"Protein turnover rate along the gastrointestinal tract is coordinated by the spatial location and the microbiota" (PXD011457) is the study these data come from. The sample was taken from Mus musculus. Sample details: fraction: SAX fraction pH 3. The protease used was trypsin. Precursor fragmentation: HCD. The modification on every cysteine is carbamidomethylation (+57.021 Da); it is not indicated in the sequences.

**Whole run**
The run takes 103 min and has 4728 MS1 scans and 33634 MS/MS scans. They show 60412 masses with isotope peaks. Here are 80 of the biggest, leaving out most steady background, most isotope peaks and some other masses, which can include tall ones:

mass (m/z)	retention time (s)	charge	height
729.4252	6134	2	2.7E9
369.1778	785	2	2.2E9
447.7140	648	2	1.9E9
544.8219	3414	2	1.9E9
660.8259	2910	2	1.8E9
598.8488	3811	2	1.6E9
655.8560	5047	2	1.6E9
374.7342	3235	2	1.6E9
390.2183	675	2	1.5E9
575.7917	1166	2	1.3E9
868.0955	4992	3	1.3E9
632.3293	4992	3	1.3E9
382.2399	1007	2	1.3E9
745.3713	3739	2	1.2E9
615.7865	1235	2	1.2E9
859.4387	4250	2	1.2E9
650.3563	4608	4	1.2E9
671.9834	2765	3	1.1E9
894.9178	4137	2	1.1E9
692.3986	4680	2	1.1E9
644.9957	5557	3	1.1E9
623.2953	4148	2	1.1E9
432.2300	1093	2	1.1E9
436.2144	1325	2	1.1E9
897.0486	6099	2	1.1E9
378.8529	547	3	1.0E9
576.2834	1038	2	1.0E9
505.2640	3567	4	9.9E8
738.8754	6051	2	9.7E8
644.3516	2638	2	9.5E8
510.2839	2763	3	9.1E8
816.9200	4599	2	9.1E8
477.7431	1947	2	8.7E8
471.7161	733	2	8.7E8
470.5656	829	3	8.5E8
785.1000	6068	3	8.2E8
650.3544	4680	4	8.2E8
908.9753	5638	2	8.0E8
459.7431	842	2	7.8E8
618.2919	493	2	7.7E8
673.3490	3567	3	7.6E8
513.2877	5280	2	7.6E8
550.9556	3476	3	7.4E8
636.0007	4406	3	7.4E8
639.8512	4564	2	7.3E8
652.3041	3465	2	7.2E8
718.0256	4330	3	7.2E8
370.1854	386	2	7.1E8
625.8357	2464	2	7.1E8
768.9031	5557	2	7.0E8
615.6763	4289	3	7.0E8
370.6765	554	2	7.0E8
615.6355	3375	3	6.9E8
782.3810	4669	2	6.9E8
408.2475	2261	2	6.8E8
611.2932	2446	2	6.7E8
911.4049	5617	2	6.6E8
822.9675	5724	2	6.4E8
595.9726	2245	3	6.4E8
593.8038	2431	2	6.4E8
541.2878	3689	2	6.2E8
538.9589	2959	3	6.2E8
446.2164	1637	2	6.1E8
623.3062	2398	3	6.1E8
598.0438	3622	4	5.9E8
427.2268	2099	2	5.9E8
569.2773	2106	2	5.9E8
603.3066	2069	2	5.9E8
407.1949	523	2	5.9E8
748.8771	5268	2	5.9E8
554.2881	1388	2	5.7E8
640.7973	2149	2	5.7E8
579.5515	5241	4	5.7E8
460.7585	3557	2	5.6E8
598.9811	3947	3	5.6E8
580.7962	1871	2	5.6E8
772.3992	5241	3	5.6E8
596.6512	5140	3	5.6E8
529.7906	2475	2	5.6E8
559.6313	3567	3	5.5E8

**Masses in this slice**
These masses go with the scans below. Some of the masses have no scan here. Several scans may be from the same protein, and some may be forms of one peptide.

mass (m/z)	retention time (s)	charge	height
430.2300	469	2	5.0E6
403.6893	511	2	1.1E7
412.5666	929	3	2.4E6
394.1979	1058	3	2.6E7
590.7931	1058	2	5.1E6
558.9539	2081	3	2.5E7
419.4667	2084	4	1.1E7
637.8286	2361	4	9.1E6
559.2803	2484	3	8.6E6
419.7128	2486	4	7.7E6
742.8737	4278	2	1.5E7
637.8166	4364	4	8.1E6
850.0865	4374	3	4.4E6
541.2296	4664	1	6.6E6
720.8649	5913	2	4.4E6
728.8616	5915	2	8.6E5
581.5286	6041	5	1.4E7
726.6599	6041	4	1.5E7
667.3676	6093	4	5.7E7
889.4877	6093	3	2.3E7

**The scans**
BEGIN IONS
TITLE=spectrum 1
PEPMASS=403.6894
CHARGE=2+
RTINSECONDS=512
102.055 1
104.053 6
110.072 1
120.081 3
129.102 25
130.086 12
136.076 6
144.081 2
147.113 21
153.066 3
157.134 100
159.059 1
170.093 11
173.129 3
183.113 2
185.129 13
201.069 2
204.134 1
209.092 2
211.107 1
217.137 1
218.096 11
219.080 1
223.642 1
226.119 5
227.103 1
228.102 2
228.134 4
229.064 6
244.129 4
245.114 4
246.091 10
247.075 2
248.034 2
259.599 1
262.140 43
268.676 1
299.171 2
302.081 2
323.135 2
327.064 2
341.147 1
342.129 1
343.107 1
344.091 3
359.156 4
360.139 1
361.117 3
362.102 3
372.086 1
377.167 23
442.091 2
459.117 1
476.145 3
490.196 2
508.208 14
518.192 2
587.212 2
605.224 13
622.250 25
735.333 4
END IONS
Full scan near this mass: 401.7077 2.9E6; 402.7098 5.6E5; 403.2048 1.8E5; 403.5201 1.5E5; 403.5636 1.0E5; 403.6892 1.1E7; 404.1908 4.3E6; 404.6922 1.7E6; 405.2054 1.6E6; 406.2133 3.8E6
Potential peptides:
1. ALNMDDK 0.99
What each peak is:
- 157.13: a(2)
- 262.14: y(2)
- 622.25: y(5)
- 129.10: y(1)-H2O
- 377.17: y(3)
- 147.11: y(1)
- 508.21: y(4)
- 605.22: y(5)-NH3
- 185.13: b(2)
- 130.09: y(1)-NH3
- 246.09: y(4)-NH3++
- 104.05: immonium M
- 244.13: y(2)-H2O
- 228.13: int. LN
- 735.33: y(6)
- 359.16: y(3)-H2O
- 245.11: y(2)-NH3
- 361.12: int. NMD
- 476.15: int. NMDD
- 362.10: int. MDD
- 247.08: int. MD
- 299.17: b(3)
- 490.20: y(4)-H2O
- 360.14: y(3)-NH3
- 219.08: int. MD-CO

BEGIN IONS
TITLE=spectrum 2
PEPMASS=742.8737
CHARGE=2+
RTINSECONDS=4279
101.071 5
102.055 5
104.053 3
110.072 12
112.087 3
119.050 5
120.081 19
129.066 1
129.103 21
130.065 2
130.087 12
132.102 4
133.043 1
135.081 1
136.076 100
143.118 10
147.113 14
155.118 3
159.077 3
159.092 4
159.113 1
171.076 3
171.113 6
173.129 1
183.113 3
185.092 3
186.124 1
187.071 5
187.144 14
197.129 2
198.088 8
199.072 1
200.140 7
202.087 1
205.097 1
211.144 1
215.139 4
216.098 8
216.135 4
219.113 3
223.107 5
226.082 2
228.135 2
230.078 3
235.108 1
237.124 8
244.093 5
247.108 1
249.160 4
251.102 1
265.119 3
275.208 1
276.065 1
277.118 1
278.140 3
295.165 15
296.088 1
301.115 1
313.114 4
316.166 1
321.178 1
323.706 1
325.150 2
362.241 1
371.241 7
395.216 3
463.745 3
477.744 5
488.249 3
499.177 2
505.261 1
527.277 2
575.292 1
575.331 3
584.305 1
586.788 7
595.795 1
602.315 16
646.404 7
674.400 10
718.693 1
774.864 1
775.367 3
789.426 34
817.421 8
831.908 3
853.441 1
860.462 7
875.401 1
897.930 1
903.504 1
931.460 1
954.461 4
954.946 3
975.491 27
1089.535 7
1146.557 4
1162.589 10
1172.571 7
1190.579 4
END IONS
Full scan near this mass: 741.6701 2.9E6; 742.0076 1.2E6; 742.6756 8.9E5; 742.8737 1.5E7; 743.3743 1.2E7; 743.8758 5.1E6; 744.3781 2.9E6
Potential peptides:
1. TLRFGVDADNTYI 0.99
What each peak is:
- 136.08: immonium Y
- 789.43: b(7)
- 975.49: b(9)
- 120.08: immonium F
- 295.17: y(2)
- 187.14: a(2)
- 1162.59: a(11)
- 674.40: b(6)
- 237.12: int. TY-CO
- 216.10: int. NT
- 198.09: int. NT-H2O
- 646.40: a(6)
- 1089.54: b(10)
- 371.24: b(3)
- 1172.57: b(11)-H2O
- 586.79: b(11)-H2O++
- 860.46: b(8)
- 187.07: int. DA
- 132.10: y(1)
- 215.14: b(2)
- 1190.58: b(11)
- 575.33: b(5)
- 159.08: int. DA-CO
- 395.22: b(7)++
- 230.08: int. DN
- 488.25: b(9)++
- 112.09: immonium R-NH3
- 265.12: int. TY
- 197.13: b(2)-H2O
- 205.10: int. FG
- 595.80: b(11)++
- 247.11: int. TY-H2O
- 301.12: int. ADN

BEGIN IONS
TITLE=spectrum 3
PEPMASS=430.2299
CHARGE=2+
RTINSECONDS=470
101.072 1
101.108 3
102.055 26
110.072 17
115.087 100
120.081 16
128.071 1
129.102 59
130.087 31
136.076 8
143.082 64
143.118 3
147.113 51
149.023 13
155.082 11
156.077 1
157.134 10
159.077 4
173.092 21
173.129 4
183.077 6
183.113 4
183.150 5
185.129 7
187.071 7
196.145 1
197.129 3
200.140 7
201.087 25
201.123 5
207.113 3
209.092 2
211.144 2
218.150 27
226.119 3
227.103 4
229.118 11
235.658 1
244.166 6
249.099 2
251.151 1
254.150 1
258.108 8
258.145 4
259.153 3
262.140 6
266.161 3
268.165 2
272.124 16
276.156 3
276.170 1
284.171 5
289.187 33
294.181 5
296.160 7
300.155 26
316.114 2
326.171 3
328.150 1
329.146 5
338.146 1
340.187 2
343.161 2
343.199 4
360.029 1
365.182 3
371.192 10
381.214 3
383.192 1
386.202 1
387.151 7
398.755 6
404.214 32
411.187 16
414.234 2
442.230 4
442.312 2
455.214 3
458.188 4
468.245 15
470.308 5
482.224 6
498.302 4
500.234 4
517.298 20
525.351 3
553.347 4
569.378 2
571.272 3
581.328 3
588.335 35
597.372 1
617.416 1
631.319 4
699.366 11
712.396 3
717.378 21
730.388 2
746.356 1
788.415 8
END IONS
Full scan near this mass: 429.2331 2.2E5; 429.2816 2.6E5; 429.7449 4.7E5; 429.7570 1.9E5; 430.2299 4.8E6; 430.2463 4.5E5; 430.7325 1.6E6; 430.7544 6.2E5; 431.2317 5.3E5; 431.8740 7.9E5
Potential peptides:
1. AAEALDAAK 0.99
What each peak is:
- 115.09: a(2)
- 143.08: b(2)
- 129.10: y(1)-H2O
- 147.11: y(1)
- 588.34: y(6)
- 289.19: y(3)
- 404.21: y(4)
- 130.09: y(1)-NH3
- 218.15: y(2)
- 300.16: int. ALD
- 102.06: immonium E
- 201.09: int. AE
- 717.38: y(7)
- 173.09: int. AE-CO
- 517.30: y(5)
- 272.12: b(3)
- 699.37: y(7)-H2O
- 229.12: int. LD
- 157.13: int. AL-CO
- 371.19: int. ALDA
- 788.42: y(8)
- 258.11: int. DAA
- 185.13: int. AL
- 187.07: int. DA
- 200.14: y(2)-H2O
- 183.08: int. AE-H2O
- 201.12: y(2)-NH3
- 159.08: int. DA-CO
- 259.15: y(5)++
- 571.27: b(6)
- 101.11: immonium K
- 343.16: b(4)
- 386.20: y(4)-H2O

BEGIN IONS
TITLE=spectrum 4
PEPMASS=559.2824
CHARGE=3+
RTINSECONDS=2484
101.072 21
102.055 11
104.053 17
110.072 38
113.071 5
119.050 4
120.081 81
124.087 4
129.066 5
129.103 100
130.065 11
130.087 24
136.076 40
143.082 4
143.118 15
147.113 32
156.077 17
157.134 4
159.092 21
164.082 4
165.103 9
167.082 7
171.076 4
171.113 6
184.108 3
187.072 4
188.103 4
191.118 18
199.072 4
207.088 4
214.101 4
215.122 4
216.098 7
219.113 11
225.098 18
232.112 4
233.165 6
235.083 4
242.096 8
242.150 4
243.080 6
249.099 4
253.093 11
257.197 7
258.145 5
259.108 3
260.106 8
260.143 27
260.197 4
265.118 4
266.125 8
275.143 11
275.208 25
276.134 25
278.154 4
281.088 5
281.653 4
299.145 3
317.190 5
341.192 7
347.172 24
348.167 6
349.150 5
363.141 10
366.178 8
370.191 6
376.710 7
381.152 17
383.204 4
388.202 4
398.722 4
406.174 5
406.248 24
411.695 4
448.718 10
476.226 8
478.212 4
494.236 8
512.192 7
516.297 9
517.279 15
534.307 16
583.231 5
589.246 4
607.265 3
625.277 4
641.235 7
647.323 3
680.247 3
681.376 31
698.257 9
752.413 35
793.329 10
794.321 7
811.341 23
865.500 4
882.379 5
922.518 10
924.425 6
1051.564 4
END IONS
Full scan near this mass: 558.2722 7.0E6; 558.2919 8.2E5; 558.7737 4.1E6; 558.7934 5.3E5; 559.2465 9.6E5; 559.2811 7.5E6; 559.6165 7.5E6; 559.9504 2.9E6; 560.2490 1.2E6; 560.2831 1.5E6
Potential peptides:
1. LN(+0.98)HQMEGLAFQMKK 0.95
What each peak is:
- 129.10: y(1)-H2O
- 120.08: immonium F
- 110.07: immonium H
- 752.41: y(6)
- 147.11: y(1)
- 681.38: y(5)
- 260.14: int. MK
- 275.21: y(2)
- 276.13: int. FQ
- 406.25: y(3)
- 130.09: y(1)-NH3
- 347.17: int. AFQ
- 811.34: b(7)
- 101.07: immonium Q
- 225.10: int. N(+0.98)H-CO
- 191.12: int. AF-CO
- 104.05: immonium M
- 381.15: int. N(+0.98)HQ
- 534.31: y(4)
- 143.12: int. GL-CO
- 517.28: y(4)-NH3
- 102.06: immonium E
- 219.11: int. AF
- 253.09: int. N(+0.98)H
- 793.33: b(7)-H2O
- 922.52: y(8)
- 516.30: y(4)-H2O
- 260.11: int. QM
- 266.13: int. HQ
- 494.24: b(4)
- 366.18: b(3)
- 476.23: b(4)-H2O
- 341.19: y(5)++
- 512.19: int. N(+0.98)HQM
- 794.32: b(7)-NH3
- 376.71: y(6)++
- 257.20: y(2)-H2O
- 348.17: b(3)-H2O
- 171.11: int. GL
- 924.43: b(8)
- 406.17: b(7)++
- 349.15: b(3)-NH3
- 388.20: int. QMK
- 187.07: int. EG
- 232.11: int. QM-CO
- 625.28: b(5)
- 865.50: y(7)
- 478.21: int. AFQM
- 242.15: int. GLA
- 1051.56: y(9)
- 607.27: b(5)-H2O
- 647.32: y(11)-NH3++

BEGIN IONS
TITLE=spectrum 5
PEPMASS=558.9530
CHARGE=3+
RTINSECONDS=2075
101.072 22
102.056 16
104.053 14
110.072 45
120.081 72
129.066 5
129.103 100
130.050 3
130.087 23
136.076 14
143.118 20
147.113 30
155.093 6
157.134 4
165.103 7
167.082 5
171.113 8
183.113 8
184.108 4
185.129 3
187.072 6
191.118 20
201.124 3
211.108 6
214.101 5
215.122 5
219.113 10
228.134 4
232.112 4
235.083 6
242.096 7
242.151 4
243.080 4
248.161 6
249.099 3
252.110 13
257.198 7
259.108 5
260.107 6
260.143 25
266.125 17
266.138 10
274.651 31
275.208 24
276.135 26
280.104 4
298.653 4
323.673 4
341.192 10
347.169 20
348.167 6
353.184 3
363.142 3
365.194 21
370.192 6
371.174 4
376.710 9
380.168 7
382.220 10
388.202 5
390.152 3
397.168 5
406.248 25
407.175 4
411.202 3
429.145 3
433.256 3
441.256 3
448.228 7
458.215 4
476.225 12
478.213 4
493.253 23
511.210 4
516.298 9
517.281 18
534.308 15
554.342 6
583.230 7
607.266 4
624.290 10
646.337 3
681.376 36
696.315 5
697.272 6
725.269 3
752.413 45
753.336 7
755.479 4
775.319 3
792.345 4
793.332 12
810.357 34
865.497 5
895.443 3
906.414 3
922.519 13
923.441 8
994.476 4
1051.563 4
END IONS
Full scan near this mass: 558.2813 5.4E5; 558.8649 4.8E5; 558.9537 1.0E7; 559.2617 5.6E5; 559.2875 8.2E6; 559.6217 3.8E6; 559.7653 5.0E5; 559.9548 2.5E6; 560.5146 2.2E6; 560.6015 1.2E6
Against scan 4, the neutral mass is about 0.99 Da lighter. Shared peaks include that scan's y(4), y(5), y(5)++, y(6), y(6)++, y(7), y(8) and y(9). Moved by the same mass: that scan's b(3) to 365.19, b(4) to 493.25, b(5) to 624.29, b(7) to 810.36, b(8) to 923.44.
Potential peptides:
1. LNHQMEGLAFQMKK 0.99
What each peak is:
- 129.10: y(1)-H2O
- 120.08: immonium F
- 752.41: y(6)
- 110.07: immonium H
- 681.38: y(5)
- 810.36: b(7)
- 147.11: y(1)
- 276.14: int. FQ
- 260.14: int. MK
- 406.25: y(3)
- 275.21: y(2)
- 130.09: y(1)-NH3
- 493.25: b(4)
- 101.07: immonium Q
- 365.19: b(3)
- 347.17: int. AFQ
- 143.12: int. GL-CO
- 191.12: int. AF-CO
- 517.28: y(4)-NH3
- 266.13: int. HQ
- 102.06: immonium E
- 534.31: y(4)
- 104.05: immonium M
- 252.11: int. NH
- 922.52: y(8)
- 793.33: b(7)-NH3
- 476.23: b(4)-NH3
- 219.11: int. AF
- 341.19: y(5)++
- 624.29: b(5)
- 516.30: y(4)-H2O
- 376.71: y(6)++
- 171.11: int. GL
- 923.44: b(8)
- 753.34: b(6)
- 380.17: int. NHQ
- 257.20: y(2)-H2O
- 211.11: b(2)-NH3
- 187.07: int. EG
- 348.17: b(3)-NH3
- 260.11: int. QM
- 388.20: int. QMK
- 397.17: b(7)-NH3++
- 865.50: y(7)
- 242.15: int. GLA
- 607.27: b(5)-NH3
- 232.11: int. QM-CO
- 407.18: int. FQM
- 511.21: int. NHQM
- 228.13: b(2)
- 157.13: int. LA-CO
- 792.35: b(7)-H2O
- 994.48: b(9)
- 478.21: int. AFQM
- 1051.56: y(9)
- 185.13: int. LA
- 895.44: a(8)
- 433.26: y(7)++
- 906.41: b(8)-NH3

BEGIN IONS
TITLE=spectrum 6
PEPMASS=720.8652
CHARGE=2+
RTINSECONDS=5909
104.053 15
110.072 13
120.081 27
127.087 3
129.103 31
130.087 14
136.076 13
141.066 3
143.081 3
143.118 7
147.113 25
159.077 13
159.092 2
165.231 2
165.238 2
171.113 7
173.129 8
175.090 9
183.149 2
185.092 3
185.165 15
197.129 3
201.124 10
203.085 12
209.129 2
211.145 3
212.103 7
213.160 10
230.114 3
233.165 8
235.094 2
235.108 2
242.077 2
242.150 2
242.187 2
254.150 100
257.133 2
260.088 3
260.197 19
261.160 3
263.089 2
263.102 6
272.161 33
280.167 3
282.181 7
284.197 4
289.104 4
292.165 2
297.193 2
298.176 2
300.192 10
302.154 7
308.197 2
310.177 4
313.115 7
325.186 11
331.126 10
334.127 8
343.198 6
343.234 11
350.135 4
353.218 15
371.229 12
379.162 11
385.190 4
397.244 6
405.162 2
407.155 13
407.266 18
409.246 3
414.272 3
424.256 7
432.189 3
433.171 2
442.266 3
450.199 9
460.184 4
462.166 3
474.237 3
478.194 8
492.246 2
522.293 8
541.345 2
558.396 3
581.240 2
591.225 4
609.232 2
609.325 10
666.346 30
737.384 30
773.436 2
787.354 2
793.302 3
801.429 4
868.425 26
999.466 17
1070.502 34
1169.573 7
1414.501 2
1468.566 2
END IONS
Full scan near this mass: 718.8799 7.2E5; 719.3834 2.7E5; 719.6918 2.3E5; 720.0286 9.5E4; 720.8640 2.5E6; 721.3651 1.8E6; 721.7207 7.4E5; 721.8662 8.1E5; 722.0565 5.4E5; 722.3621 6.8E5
Potential peptides:
1. ASLVAMMAGSDFIK 0.99
What each peak is:
- 254.15: b(3)-H2O
- 1070.50: y(10)
- 272.16: b(3)
- 129.10: y(1)-H2O
- 666.35: y(6)
- 737.38: y(7)
- 120.08: immonium F
- 868.43: y(8)
- 147.11: y(1)
- 260.20: y(2)
- 407.27: y(3)
- 999.47: y(9)
- 104.05: immonium M
- 185.17: int. LV-CO
- 353.22: b(4)-H2O
- 130.09: y(1)-NH3
- 159.08: b(2)
- 407.16: int. GSDF
- 203.09: int. AM
- 371.23: b(4)
- 343.23: a(4)
- 213.16: int. LV
- 201.12: int. SL
- 609.33: y(5)
- 331.13: int. AGSD
- 300.19: int. SLV
- 175.09: int. AM-CO
- 522.29: y(4)
- 173.13: int. SL-CO
- 233.17: int. FI-CO
- 334.13: int. AMM
- 143.12: int. VA-CO
- 302.15: int. VAM
- 171.11: int. VA
- 1169.57: y(11)
- 282.18: int. SLV-H2O
- 424.26: b(5)-H2O
- 263.10: int. DF
- 350.14: int. SDF
- 284.20: int. LVA
- 141.07: b(2)-H2O
- 442.27: b(5)
- 414.27: a(5)
- 261.16: int. FI
- 260.09: int. GSD
- 235.09: int. MM-CO
- 242.19: y(2)-H2O
- 263.09: int. MM
- 405.16: int. AMMA
- 242.08: int. GSD-H2O
- 235.11: int. DF-CO

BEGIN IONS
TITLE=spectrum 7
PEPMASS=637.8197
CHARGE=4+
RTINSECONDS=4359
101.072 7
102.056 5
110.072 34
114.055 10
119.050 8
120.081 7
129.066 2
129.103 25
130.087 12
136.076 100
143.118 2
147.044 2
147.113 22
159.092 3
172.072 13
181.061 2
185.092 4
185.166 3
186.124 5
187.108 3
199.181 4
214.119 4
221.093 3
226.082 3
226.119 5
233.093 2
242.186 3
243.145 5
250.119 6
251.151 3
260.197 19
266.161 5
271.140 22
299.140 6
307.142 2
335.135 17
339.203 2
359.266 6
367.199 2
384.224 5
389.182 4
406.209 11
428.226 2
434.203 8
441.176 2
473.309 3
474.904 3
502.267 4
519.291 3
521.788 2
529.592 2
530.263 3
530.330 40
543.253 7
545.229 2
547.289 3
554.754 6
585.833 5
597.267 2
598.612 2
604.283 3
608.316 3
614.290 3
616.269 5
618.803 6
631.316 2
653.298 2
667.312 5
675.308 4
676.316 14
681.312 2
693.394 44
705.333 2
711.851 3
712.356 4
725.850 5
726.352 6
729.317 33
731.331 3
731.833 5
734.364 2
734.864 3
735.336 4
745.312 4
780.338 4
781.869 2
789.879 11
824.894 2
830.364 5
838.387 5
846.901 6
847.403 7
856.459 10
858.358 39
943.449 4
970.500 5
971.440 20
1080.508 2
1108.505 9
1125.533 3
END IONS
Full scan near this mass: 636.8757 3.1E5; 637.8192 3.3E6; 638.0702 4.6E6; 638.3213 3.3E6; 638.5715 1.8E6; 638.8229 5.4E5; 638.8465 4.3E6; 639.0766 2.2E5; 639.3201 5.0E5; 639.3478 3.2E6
Potential peptides:
1. (+42.01)-AASRDADEIHKDVQNYYGNVLK 0.99
What each peak is:
- 136.08: immonium Y
- 693.39: y(6)
- 530.33: y(5)
- 858.36: b(8)
- 110.07: immonium H
- 729.32: b(7)
- 129.10: y(1)-H2O
- 147.11: y(1)
- 271.14: int. GNV
- 971.44: b(9)
- 260.20: y(2)
- 335.14: int. YGN
- 676.32: b(12)++
- 172.07: int. GN
- 130.09: y(1)-NH3
- 789.88: b(14)++
- 856.46: y(7)
- 114.06: b(1)
- 1108.51: b(10)
- 434.20: int. YGNV
- 543.25: b(5)
- 101.07: immonium Q
- 847.40: b(15)++ 13C
- 618.80: b(11)++
- 359.27: y(3)
- 726.35: b(13)++ 13C
- 554.75: b(10)++
- 846.90: b(15)++
- 667.31: b(12)-H2O++
- 725.85: b(13)++
- 838.39: b(15)-NH3++
- 186.12: int. NV-CO
- 102.06: immonium E
- 266.16: int. HK
- 830.36: a(8)
- 970.50: y(8)
- 384.22: int. GNVL
- 943.45: a(9)
- 185.09: b(2)
- 214.12: int. NV
- 473.31: y(4)
- 614.29: b(6)
- 242.19: y(2)-H2O
- 221.09: int. YG
- 251.15: int. IH
- 597.27: b(6)-NH3
- 1080.51: a(10)
- 428.23: b(4)
- 441.18: int. NYY

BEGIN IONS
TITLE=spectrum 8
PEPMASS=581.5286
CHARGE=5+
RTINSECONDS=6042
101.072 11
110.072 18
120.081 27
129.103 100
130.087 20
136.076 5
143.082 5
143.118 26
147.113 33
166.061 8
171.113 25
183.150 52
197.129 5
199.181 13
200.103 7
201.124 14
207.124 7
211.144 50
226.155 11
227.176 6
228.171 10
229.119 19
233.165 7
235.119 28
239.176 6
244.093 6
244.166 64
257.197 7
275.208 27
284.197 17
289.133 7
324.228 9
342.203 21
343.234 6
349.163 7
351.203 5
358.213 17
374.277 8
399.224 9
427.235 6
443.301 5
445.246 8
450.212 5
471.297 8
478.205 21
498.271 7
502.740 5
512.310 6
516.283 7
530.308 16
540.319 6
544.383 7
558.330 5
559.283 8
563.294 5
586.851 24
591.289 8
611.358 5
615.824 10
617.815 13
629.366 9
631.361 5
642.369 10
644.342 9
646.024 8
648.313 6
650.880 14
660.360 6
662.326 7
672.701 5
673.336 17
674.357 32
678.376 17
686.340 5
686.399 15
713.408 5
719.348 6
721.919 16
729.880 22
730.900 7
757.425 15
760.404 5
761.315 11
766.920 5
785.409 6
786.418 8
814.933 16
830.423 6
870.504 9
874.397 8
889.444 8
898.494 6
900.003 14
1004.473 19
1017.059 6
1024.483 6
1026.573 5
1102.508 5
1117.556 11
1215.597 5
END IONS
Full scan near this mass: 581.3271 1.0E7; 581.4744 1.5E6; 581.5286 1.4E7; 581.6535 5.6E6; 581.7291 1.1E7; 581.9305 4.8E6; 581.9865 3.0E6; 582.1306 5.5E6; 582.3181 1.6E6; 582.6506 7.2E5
Potential peptides:
1. IPIFSAAGLPHNEIAAQICRQAGLVKK as its M+1 isotope 0.99
What each peak is:
- 129.10: y(1)-H2O
- 183.15: a(2)
- 211.14: b(2)
- 147.11: y(1)
- 674.36: b(13)++
- 275.21: y(2)
- 120.08: immonium F
- 586.85: y(10)++
- 478.21: int. PHNE
- 130.09: y(1)-NH3
- 110.07: immonium H
- 678.38: y(18)+++
- 358.21: int. PIF
- 530.31: y(9)++
- 721.92: y(13)++
- 757.43: b(8)
- 686.40: y(12)++
- 900.00: y(16)++
- 650.88: y(11)++
- 101.07: immonium Q
- 642.37: y(11)-NH3++
- 629.37: b(6)
- 324.23: b(3)
- 870.50: b(9)
- 591.29: int. PHNEI
- 374.28: y(3)
- 445.25: int. PIFS
- 471.30: b(4)
- 646.02: y(17)+++
- 730.90: b(14)++
- 200.10: int. AAG
- 257.20: y(2)-H2O
- 516.28: int. PIFSA
- 662.33: int. PHNEIA
- 544.38: y(5)
- 349.16: int. PHN
- 540.32: b(5)-H2O
- 1017.06: y(18)++
- 558.33: b(5)
- 611.36: b(6)-H2O
- 713.41: y(13)-NH3++
- 443.30: a(4)

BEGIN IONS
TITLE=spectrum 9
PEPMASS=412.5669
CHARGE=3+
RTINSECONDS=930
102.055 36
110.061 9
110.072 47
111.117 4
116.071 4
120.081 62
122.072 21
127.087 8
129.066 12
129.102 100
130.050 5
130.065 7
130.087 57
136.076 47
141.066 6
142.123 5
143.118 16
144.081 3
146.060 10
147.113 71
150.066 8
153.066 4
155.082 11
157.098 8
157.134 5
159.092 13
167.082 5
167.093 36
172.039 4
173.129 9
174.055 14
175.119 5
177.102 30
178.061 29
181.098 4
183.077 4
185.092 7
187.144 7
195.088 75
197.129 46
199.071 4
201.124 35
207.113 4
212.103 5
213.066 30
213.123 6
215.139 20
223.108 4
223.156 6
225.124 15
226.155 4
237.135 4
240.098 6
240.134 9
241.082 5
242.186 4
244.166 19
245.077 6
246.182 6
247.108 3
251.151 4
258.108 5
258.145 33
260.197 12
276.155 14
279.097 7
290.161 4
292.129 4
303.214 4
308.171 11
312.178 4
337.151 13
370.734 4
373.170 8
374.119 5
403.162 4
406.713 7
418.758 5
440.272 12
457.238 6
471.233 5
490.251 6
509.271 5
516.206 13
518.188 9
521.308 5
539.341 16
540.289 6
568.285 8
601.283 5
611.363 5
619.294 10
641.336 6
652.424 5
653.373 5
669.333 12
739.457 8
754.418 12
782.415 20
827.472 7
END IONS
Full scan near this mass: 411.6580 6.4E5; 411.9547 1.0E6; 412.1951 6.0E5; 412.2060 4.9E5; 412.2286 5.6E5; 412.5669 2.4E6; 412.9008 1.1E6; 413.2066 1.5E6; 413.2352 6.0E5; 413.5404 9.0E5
Potential peptides:
1. GHLTPRANELK 0.99
What each peak is:
- 129.10: y(1)-H2O
- 195.09: b(2)
- 147.11: y(1)
- 130.09: y(1)-NH3
- 110.07: immonium H
- 102.06: immonium E
- 167.09: a(2)
- 260.20: y(2)
- 308.17: b(3)
- 568.29: int. PRANE
- 827.47: y(7)
- 521.31: y(9)++
- 471.23: int. RANE
- 290.16: b(3)-H2O
- 242.19: y(2)-H2O

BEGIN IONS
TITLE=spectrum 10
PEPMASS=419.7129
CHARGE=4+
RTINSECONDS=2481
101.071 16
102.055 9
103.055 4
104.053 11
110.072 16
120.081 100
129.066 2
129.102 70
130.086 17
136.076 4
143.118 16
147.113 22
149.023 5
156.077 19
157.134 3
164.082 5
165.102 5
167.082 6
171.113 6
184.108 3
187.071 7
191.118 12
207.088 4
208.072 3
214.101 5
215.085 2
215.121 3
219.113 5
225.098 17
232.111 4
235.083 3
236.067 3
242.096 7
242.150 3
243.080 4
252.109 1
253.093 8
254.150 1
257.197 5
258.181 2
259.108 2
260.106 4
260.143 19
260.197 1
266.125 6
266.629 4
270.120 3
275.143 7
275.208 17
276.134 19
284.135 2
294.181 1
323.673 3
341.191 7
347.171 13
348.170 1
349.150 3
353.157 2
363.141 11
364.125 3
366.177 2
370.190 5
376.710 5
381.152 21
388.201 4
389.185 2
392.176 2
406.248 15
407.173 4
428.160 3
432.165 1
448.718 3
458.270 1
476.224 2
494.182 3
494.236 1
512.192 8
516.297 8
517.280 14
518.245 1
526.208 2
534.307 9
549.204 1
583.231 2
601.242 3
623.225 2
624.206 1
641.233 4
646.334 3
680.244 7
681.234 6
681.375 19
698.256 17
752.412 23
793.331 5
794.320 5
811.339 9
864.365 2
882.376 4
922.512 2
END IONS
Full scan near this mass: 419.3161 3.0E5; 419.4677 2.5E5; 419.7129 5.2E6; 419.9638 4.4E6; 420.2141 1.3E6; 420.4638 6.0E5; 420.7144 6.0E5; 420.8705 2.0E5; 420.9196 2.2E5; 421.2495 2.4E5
The same neutral mass as scan 4, in a different charge state and at about the same time. The peaks in common include that scan's y(2), y(3), y(4), y(5), y(5)++, y(6), y(6)++ and y(8).
Potential peptides:
1. LN(+0.98)HQMEGLAFQMKK 0.95
What each peak is:
- 120.08: immonium F
- 129.10: y(1)-H2O
- 752.41: y(6)
- 147.11: y(1)
- 381.15: int. N(+0.98)HQ
- 681.38: y(5)
- 275.21: y(2)
- 130.09: y(1)-NH3
- 101.07: immonium Q
- 110.07: immonium H
- 406.25: y(3)
- 517.28: y(4)-NH3
- 347.17: int. AFQ
- 104.05: immonium M
- 102.06: immonium E
- 534.31: y(4)
- 811.34: b(7)
- 516.30: y(4)-H2O
- 512.19: int. N(+0.98)HQM
- 341.19: y(5)++
- 376.71: y(6)++
- 257.20: y(2)-H2O
- 794.32: b(7)-NH3
- 793.33: b(7)-H2O
- 407.17: int. FQM
- 388.20: int. QMK
- 349.15: b(3)-NH3
- 242.15: int. GLA
- 922.51: y(8)
- 476.22: b(4)-H2O
- 526.21: int. HQME
- 258.18: y(2)-NH3
- 366.18: b(3)
- 348.17: b(3)-H2O
- 494.24: b(4)

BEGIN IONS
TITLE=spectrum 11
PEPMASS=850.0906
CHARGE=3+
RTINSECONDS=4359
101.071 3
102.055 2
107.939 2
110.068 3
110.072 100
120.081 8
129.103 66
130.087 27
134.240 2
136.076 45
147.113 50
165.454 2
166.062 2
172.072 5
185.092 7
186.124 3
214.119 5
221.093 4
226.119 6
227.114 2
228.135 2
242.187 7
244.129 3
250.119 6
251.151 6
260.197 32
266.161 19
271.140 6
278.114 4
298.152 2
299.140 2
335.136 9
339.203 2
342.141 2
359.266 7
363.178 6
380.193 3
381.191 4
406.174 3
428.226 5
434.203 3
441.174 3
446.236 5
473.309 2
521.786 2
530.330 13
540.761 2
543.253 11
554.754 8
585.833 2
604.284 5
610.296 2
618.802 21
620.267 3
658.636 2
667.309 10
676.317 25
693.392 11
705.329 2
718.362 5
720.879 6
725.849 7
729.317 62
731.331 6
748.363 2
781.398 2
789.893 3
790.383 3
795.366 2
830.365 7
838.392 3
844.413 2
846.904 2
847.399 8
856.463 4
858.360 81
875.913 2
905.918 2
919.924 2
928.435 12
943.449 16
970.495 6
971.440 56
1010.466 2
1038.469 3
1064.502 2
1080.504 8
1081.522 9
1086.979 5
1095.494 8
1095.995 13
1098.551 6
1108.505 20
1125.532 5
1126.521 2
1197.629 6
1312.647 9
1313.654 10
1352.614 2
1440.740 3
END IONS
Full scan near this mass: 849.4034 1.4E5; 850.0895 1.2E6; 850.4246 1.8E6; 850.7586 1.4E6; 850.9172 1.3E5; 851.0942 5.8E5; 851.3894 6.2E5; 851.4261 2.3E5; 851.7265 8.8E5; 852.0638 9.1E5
The same neutral mass as scan 7, at another charge and at about the same time. Shared peaks include that scan's y(1), y(2), y(3), y(4), y(5), y(6), y(7) and y(8).
Potential peptides:
1. (+42.01)-AASRDADEIHKDVQNYYGNVLK 0.90
What each peak is:
- 110.07: immonium H
- 858.36: b(8)
- 129.10: y(1)-H2O
- 729.32: b(7)
- 971.44: b(9)
- 147.11: y(1)
- 136.08: immonium Y
- 260.20: y(2)
- 130.09: y(1)-NH3
- 676.32: b(12)++
- 618.80: b(11)++
- 1108.51: b(10)
- 266.16: int. HK
- 943.45: a(9)
- 1096.00: b(19)++ 13C
- 530.33: y(5)
- 928.44: b(16)++
- 693.39: y(6)
- 543.25: b(5)
- 1313.65: y(11) 13C
- 667.31: b(12)-H2O++
- 335.14: int. YGN
- 1312.65: y(11)
- 1080.50: a(10)
- 1095.49: b(19)++
- 554.75: b(10)++
- 359.27: y(3)
- 830.37: a(8)
- 242.19: y(2)-H2O
- 725.85: b(13)++
- 185.09: b(2)
- 970.50: y(8)
- 1098.55: y(9)
- 251.15: int. IH
- 720.88: y(12)++
- 271.14: int. GNV
- 250.12: int. NY-CO
- 1197.63: y(10)
- 214.12: int. NV
- 172.07: int. GN
- 1086.98: b(19)-NH3++
- 428.23: b(4)
- 278.11: int. NY
- 221.09: int. YG
- 381.19: int. HKD
- 856.46: y(7)
- 380.19: int. EIH
- 1038.47: b(18)++
- 1440.74: y(12)
- 838.39: b(15)-NH3++
- 441.17: int. NYY
- 186.12: int. NV-CO
- 406.17: int. QNY
- 244.13: a(3)
- 434.20: int. YGNV
- 101.07: immonium Q
- 228.14: int. VQ
- 919.92: b(16)-NH3++
- 610.30: b(11)-NH3++
- 102.06: immonium E
- 846.90: b(15)++
- 844.41: precursor-NH3+++
- 473.31: y(4)

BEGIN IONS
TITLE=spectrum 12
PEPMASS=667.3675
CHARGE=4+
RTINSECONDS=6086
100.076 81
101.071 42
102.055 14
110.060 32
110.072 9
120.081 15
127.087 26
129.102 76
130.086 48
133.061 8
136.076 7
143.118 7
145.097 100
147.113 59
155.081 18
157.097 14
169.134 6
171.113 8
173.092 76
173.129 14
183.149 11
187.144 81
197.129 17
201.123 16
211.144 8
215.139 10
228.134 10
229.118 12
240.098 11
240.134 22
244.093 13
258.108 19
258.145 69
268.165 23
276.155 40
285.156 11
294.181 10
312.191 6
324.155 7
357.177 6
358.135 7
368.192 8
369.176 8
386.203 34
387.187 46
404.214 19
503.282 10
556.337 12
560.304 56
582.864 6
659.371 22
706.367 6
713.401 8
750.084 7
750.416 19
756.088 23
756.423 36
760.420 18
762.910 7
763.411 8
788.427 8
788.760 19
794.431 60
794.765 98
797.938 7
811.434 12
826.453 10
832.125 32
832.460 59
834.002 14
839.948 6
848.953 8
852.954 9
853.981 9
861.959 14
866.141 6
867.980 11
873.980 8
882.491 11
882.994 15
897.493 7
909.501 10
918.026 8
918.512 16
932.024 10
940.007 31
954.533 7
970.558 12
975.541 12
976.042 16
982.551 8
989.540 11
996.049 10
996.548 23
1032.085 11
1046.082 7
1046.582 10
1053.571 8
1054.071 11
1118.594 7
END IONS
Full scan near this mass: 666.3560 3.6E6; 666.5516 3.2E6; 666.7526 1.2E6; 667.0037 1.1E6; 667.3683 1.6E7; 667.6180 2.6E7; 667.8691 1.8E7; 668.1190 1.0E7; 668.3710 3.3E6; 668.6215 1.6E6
Potential peptides:
1. ATIDQNLEDLRRSLAPLTVGVQEK 0.99
What each peak is:
- 145.10: a(2)
- 794.77: y(21)+++ 13C
- 187.14: int. TI-CO
- 129.10: y(1)-H2O
- 173.09: b(2)
- 258.15: y(2)-H2O
- 794.43: y(21)+++
- 832.46: y(22)+++ 13C
- 147.11: y(1)
- 560.30: y(5)
- 130.09: y(1)-NH3
- 387.19: y(3)-NH3
- 101.07: immonium Q
- 276.16: y(2)
- 756.42: y(20)+++ 13C
- 386.20: y(3)-H2O
- 832.13: y(22)+++
- 268.17: b(3)-H2O
- 756.09: y(20)+++
- 659.37: y(6)
- 404.21: y(3)
- 258.11: int. QE
- 760.42: y(7)
- 155.08: b(2)-H2O
- 197.13: int. TI-H2O
- 201.12: int. SL
- 882.99: y(16)-NH3++
- 157.10: int. VG
- 173.13: int. SL-CO
- 102.06: immonium E
- 834.00: y(15)++
- 244.09: int. DQ
- 229.12: int. ID
- 556.34: y(15)+++
- 970.56: y(9)
- 240.10: int. QE-H2O
- 1054.07: b(19)++
- 285.16: int. GVQ
- 183.15: int. PL-CO
- 228.13: int. NL
- 215.14: int. TI
- 503.28: y(4)
- 294.18: int. PLT-H2O
- 211.14: int. PL
- 713.40: y(19)+++
- 848.95: b(15)++
- 358.14: int. DQN
- 357.18: int. IDQ
- 312.19: int. PLT
- 839.95: b(15)-H2O++

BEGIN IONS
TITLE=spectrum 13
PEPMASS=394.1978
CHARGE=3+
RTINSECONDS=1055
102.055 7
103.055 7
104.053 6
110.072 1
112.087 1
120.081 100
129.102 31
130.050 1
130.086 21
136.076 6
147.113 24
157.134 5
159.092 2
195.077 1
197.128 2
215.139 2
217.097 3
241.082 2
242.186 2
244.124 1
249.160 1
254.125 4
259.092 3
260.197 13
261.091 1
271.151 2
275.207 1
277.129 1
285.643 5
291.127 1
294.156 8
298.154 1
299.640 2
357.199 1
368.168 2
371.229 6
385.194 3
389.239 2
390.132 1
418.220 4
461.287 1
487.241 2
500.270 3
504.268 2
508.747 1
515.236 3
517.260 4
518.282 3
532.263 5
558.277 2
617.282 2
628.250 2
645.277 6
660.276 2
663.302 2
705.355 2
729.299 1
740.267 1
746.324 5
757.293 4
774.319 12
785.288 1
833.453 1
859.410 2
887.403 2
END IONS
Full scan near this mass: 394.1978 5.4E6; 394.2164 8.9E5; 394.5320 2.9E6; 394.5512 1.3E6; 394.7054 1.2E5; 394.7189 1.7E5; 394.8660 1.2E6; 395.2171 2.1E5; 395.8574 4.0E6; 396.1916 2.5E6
Potential peptides:
1. FNRNMEELK 0.99
What each peak is:
- 120.08: immonium F
- 129.10: y(1)-H2O
- 147.11: y(1)
- 130.09: y(1)-NH3
- 260.20: y(2)
- 102.06: immonium E
- 104.05: immonium M
- 371.23: y(3)-H2O
- 532.26: b(4)
- 517.26: y(8)++
- 418.22: b(3)
- 515.24: b(4)-NH3
- 259.09: int. EE
- 385.19: int. NRN
- 518.28: y(4)
- 500.27: y(4)-H2O
- 271.15: int. NR
- 242.19: y(2)-H2O
- 504.27: a(4)
- 241.08: int. EE-H2O
- 389.24: y(3)
- 663.30: b(5)
- 508.75: y(8)-NH3++
- 261.09: int. ME
- 390.13: int. MEE
- 112.09: immonium R-NH3

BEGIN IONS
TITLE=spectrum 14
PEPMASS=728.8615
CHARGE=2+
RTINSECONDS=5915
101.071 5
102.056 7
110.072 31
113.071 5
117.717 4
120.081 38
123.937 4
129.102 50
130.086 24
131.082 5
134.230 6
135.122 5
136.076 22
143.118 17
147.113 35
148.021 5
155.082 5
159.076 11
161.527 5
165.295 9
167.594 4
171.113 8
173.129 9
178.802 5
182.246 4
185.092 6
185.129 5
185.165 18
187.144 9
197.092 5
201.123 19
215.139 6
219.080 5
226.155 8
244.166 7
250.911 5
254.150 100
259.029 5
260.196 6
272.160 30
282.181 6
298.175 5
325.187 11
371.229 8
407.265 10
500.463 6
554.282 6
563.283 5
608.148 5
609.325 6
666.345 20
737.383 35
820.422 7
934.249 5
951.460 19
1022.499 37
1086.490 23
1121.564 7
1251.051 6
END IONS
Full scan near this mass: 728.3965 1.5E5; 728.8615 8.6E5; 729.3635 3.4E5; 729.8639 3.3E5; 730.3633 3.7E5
Relative to scan 6, the neutral mass is about 15.99 Da heavier. Shared peaks include scan 6's b(3), b(4), y(1), y(2), y(3), y(5), y(6) and y(7). Shifted by that mass: that scan's y(10) to 1086.49.
Potential peptides:
1. ASLVAM(+15.99)MAGSDFIK 0.55
2. ASLVAMM(+15.99)AGSDFIK 0.45
What each peak is (best match):
- 254.15: b(3)-H2O
- 129.10: y(1)-H2O
- 120.08: immonium F
- 1022.50: y(10)-CH4SO
- 147.11: y(1)
- 737.38: y(7)
- 272.16: b(3)
- 130.09: y(1)-NH3
- 1086.49: y(10)
- 666.35: y(6)
- 201.12: int. SL
- 951.46: y(9)-CH4SO
- 143.12: int. VA-CO
- 159.08: b(2)
- 407.27: y(3)
- 173.13: int. SL-CO
- 371.23: b(4)
- 171.11: int. VA
- 1121.56: y(11)-CH4SO
- 244.17: a(3)
- 609.33: y(5)
- 260.20: y(2)
- 219.08: int. AM(+15.99)
- 131.08: a(2)

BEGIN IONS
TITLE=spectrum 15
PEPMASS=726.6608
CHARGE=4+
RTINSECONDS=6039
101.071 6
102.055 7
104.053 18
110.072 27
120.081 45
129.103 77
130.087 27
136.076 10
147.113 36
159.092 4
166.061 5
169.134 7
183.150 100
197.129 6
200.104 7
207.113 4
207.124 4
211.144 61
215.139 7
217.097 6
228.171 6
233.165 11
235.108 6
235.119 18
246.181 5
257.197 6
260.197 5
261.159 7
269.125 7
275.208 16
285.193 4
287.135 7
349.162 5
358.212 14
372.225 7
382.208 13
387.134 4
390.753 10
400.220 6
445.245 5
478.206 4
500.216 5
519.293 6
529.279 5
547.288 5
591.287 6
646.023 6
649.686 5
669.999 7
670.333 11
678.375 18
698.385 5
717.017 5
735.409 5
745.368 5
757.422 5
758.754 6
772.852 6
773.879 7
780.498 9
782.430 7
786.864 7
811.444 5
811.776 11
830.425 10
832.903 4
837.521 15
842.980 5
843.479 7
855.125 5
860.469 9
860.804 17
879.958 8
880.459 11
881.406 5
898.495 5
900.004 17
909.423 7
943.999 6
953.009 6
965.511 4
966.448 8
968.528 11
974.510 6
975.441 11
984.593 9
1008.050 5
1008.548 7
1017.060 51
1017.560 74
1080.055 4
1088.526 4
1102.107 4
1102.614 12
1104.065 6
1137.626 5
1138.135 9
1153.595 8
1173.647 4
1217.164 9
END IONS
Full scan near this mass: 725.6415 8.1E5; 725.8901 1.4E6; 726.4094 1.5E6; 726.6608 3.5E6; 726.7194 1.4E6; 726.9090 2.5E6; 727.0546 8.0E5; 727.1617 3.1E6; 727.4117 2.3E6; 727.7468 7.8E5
Potential peptides:
1. IPIFSAAGLPHNEIAAQICRQAGLVKK as its M+1 isotope 0.99
What each peak is:
- 183.15: a(2)
- 129.10: y(1)-H2O
- 1017.56: y(18)++ 13C
- 211.14: b(2)
- 1017.06: y(18)++
- 120.08: immonium F
- 147.11: y(1)
- 110.07: immonium H
- 130.09: y(1)-NH3
- 235.12: int. PH
- 678.38: y(18)+++
- 900.00: y(16)++
- 860.80: y(24)+++ 13C
- 275.21: y(2)
- 358.21: int. PIF
- 1102.61: y(20)++ 13C
- 811.78: y(23)+++ 13C
- 968.53: y(17)++
- 233.17: int. IF-CO
- 860.47: y(24)+++
- 1138.14: y(21)++ 13C
- 200.10: int. AQ
- 102.06: immonium E
- 287.14: int. SAAG
- 261.16: int. IF
- 843.48: y(15)++ 13C
- 1008.55: y(18)-NH3++
- 782.43: y(22)+++
- 235.11: int. FS
- 217.10: int. FS-H2O
- 101.07: immonium Q
- 591.29: int. PHNEI
- 646.02: y(17)+++
- 758.75: y(21)+++
- 228.17: int. VK
- 257.20: y(2)-H2O
- 445.25: int. PIFS
- 757.42: b(8)
- 842.98: y(15)++
- 1137.63: y(21)++
- 811.44: y(23)+++
- 1008.05: y(18)-H2O++
- 349.16: int. PHN
- 1102.11: y(20)++
- 478.21: int. PHNE
- 207.11: int. FS-CO
- 207.12: int. PH-CO

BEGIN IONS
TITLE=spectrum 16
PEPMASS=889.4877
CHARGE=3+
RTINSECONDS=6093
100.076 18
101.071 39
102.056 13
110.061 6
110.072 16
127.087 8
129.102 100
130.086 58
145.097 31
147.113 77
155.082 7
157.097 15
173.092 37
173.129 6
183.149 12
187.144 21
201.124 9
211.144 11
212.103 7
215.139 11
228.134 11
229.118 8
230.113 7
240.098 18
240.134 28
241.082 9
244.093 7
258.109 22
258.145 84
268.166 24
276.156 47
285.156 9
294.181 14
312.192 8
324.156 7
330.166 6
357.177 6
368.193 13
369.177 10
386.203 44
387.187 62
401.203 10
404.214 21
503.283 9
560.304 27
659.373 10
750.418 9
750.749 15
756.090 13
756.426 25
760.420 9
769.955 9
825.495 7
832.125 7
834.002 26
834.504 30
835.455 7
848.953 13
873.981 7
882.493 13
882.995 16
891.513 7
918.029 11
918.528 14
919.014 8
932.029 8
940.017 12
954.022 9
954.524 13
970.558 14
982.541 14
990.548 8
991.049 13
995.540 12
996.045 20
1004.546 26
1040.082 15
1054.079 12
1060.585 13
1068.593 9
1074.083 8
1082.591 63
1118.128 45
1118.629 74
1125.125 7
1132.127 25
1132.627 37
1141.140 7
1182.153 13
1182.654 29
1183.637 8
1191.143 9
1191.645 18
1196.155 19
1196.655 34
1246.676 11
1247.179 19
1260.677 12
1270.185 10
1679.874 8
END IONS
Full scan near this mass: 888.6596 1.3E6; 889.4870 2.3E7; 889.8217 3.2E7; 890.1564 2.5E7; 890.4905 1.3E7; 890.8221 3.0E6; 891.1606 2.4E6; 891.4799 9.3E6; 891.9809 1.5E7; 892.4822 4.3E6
The same neutral mass as scan 12, at another charge and at about the same time. The peaks in common include scan 12's y(3), y(4), y(5), y(6), y(7), y(9), y(15)++ and y(22)+++.
Potential peptides:
1. ATIDQNLEDLRRSLAPLTVGVQEK 0.99
What each peak is:
- 129.10: y(1)-H2O
- 258.15: y(2)-H2O
- 147.11: y(1)
- 1082.59: b(20)++
- 387.19: y(3)-NH3
- 130.09: y(1)-NH3
- 276.16: y(2)
- 386.20: y(3)-H2O
- 101.07: immonium Q
- 173.09: b(2)
- 1132.63: b(21)++ 13C
- 1196.66: b(22)++ 13C
- 145.10: a(2)
- 834.50: y(15)++ 13C
- 560.30: y(5)
- 1004.55: b(18)++
- 834.00: y(15)++
- 1132.13: b(21)++
- 268.17: b(3)-H2O
- 258.11: int. QE
- 187.14: int. TI-CO
- 404.21: y(3)
- 996.05: b(18)-H2O++ 13C
- 1196.16: b(22)++
- 1191.65: y(21)++ 13C
- 240.10: int. QE-H2O
- 883.00: y(16)-NH3++
- 157.10: int. VG
- 970.56: y(9)
- 294.18: int. PLT-H2O
- 102.06: immonium E
- 954.52: b(17)++ 13C
- 848.95: b(15)++
- 995.54: b(18)-H2O++
- 183.15: int. PL-CO
- 1054.08: b(19)++
- 1260.68: b(23)++
- 211.14: int. PL
- 215.14: int. TI
- 228.13: int. NL
- 401.20: b(4)
- 659.37: y(6)
- 954.02: b(17)++
- 201.12: int. SL
- 1191.14: y(21)++
- 760.42: y(7)
- 503.28: y(4)
- 285.16: int. GVQ
- 312.19: int. PLT
- 229.12: int. ID
- 1679.87: b(15)-NH3
- 1074.08: b(20)-NH3++
- 244.09: int. DQ
- 1125.13: y(20)-NH3++
- 832.13: y(22)+++
- 155.08: b(2)-H2O
- 230.11: int. QE-CO
- 891.51: y(16)++
- 825.50: y(15)-NH3++
- 330.17: int. TID
- 173.13: int. SL-CO
- 357.18: int. IDQ

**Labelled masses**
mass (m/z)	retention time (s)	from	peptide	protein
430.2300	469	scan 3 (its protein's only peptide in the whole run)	AAEALDAAK	Iap (or a close relative) (rests on one peptide)
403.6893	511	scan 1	ALNMDDK	Dera
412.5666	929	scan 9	GHLTPRANELK	Apoa4
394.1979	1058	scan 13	FNRNMEELK	Apoa4
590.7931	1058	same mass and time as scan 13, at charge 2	FNRNMEELK	Apoa4
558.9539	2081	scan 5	LNHQMEGLAFQMKK	Apoa4
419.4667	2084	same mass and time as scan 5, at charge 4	LNHQMEGLAFQMKK	Apoa4
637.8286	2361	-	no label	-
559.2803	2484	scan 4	LN(+0.98)HQMEGLAFQMKK	Apoa4
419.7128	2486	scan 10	LN(+0.98)HQMEGLAFQMKK	Apoa4
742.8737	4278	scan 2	TLRFGVDADNTYI	Cdhr5
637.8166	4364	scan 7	(+42.01)-AASRDADEIHKDVQNYYGNVLK	As3mt
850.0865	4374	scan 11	(+42.01)-AASRDADEIHKDVQNYYGNVLK	As3mt
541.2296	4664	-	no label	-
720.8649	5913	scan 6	ASLVAMMAGSDFIK	Dera
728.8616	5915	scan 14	ASLVAM(+15.99)MAGSDFIK (site uncertain)	Dera
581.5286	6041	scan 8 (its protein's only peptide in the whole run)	IPIFSAAGLPHNEIAAQICRQAGLVKK as its M+1 isotope	Atp6v1b2 (or a close relative) (rests on one peptide)
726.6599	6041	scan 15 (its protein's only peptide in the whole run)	IPIFSAAGLPHNEIAAQICRQAGLVKK as its M+1 isotope	Atp6v1b2 (or a close relative) (rests on one peptide)
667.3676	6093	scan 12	ATIDQNLEDLRRSLAPLTVGVQEK	Apoa4
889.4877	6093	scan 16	ATIDQNLEDLRRSLAPLTVGVQEK	Apoa4

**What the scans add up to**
- Scans 1, 6 and 14: 2 peptides of Deoxyribose-phosphate aldolase (Dera, Q91YP3). These scans cover residues 86-92 and 205-218 of its 318 residues.
- Scans 4, 5, 9, 10, 12, 13 and 16: 4 peptides of Apolipoprotein A-IV (Apoa4, P06728). These scans cover residues 190-247 of its 395 residues.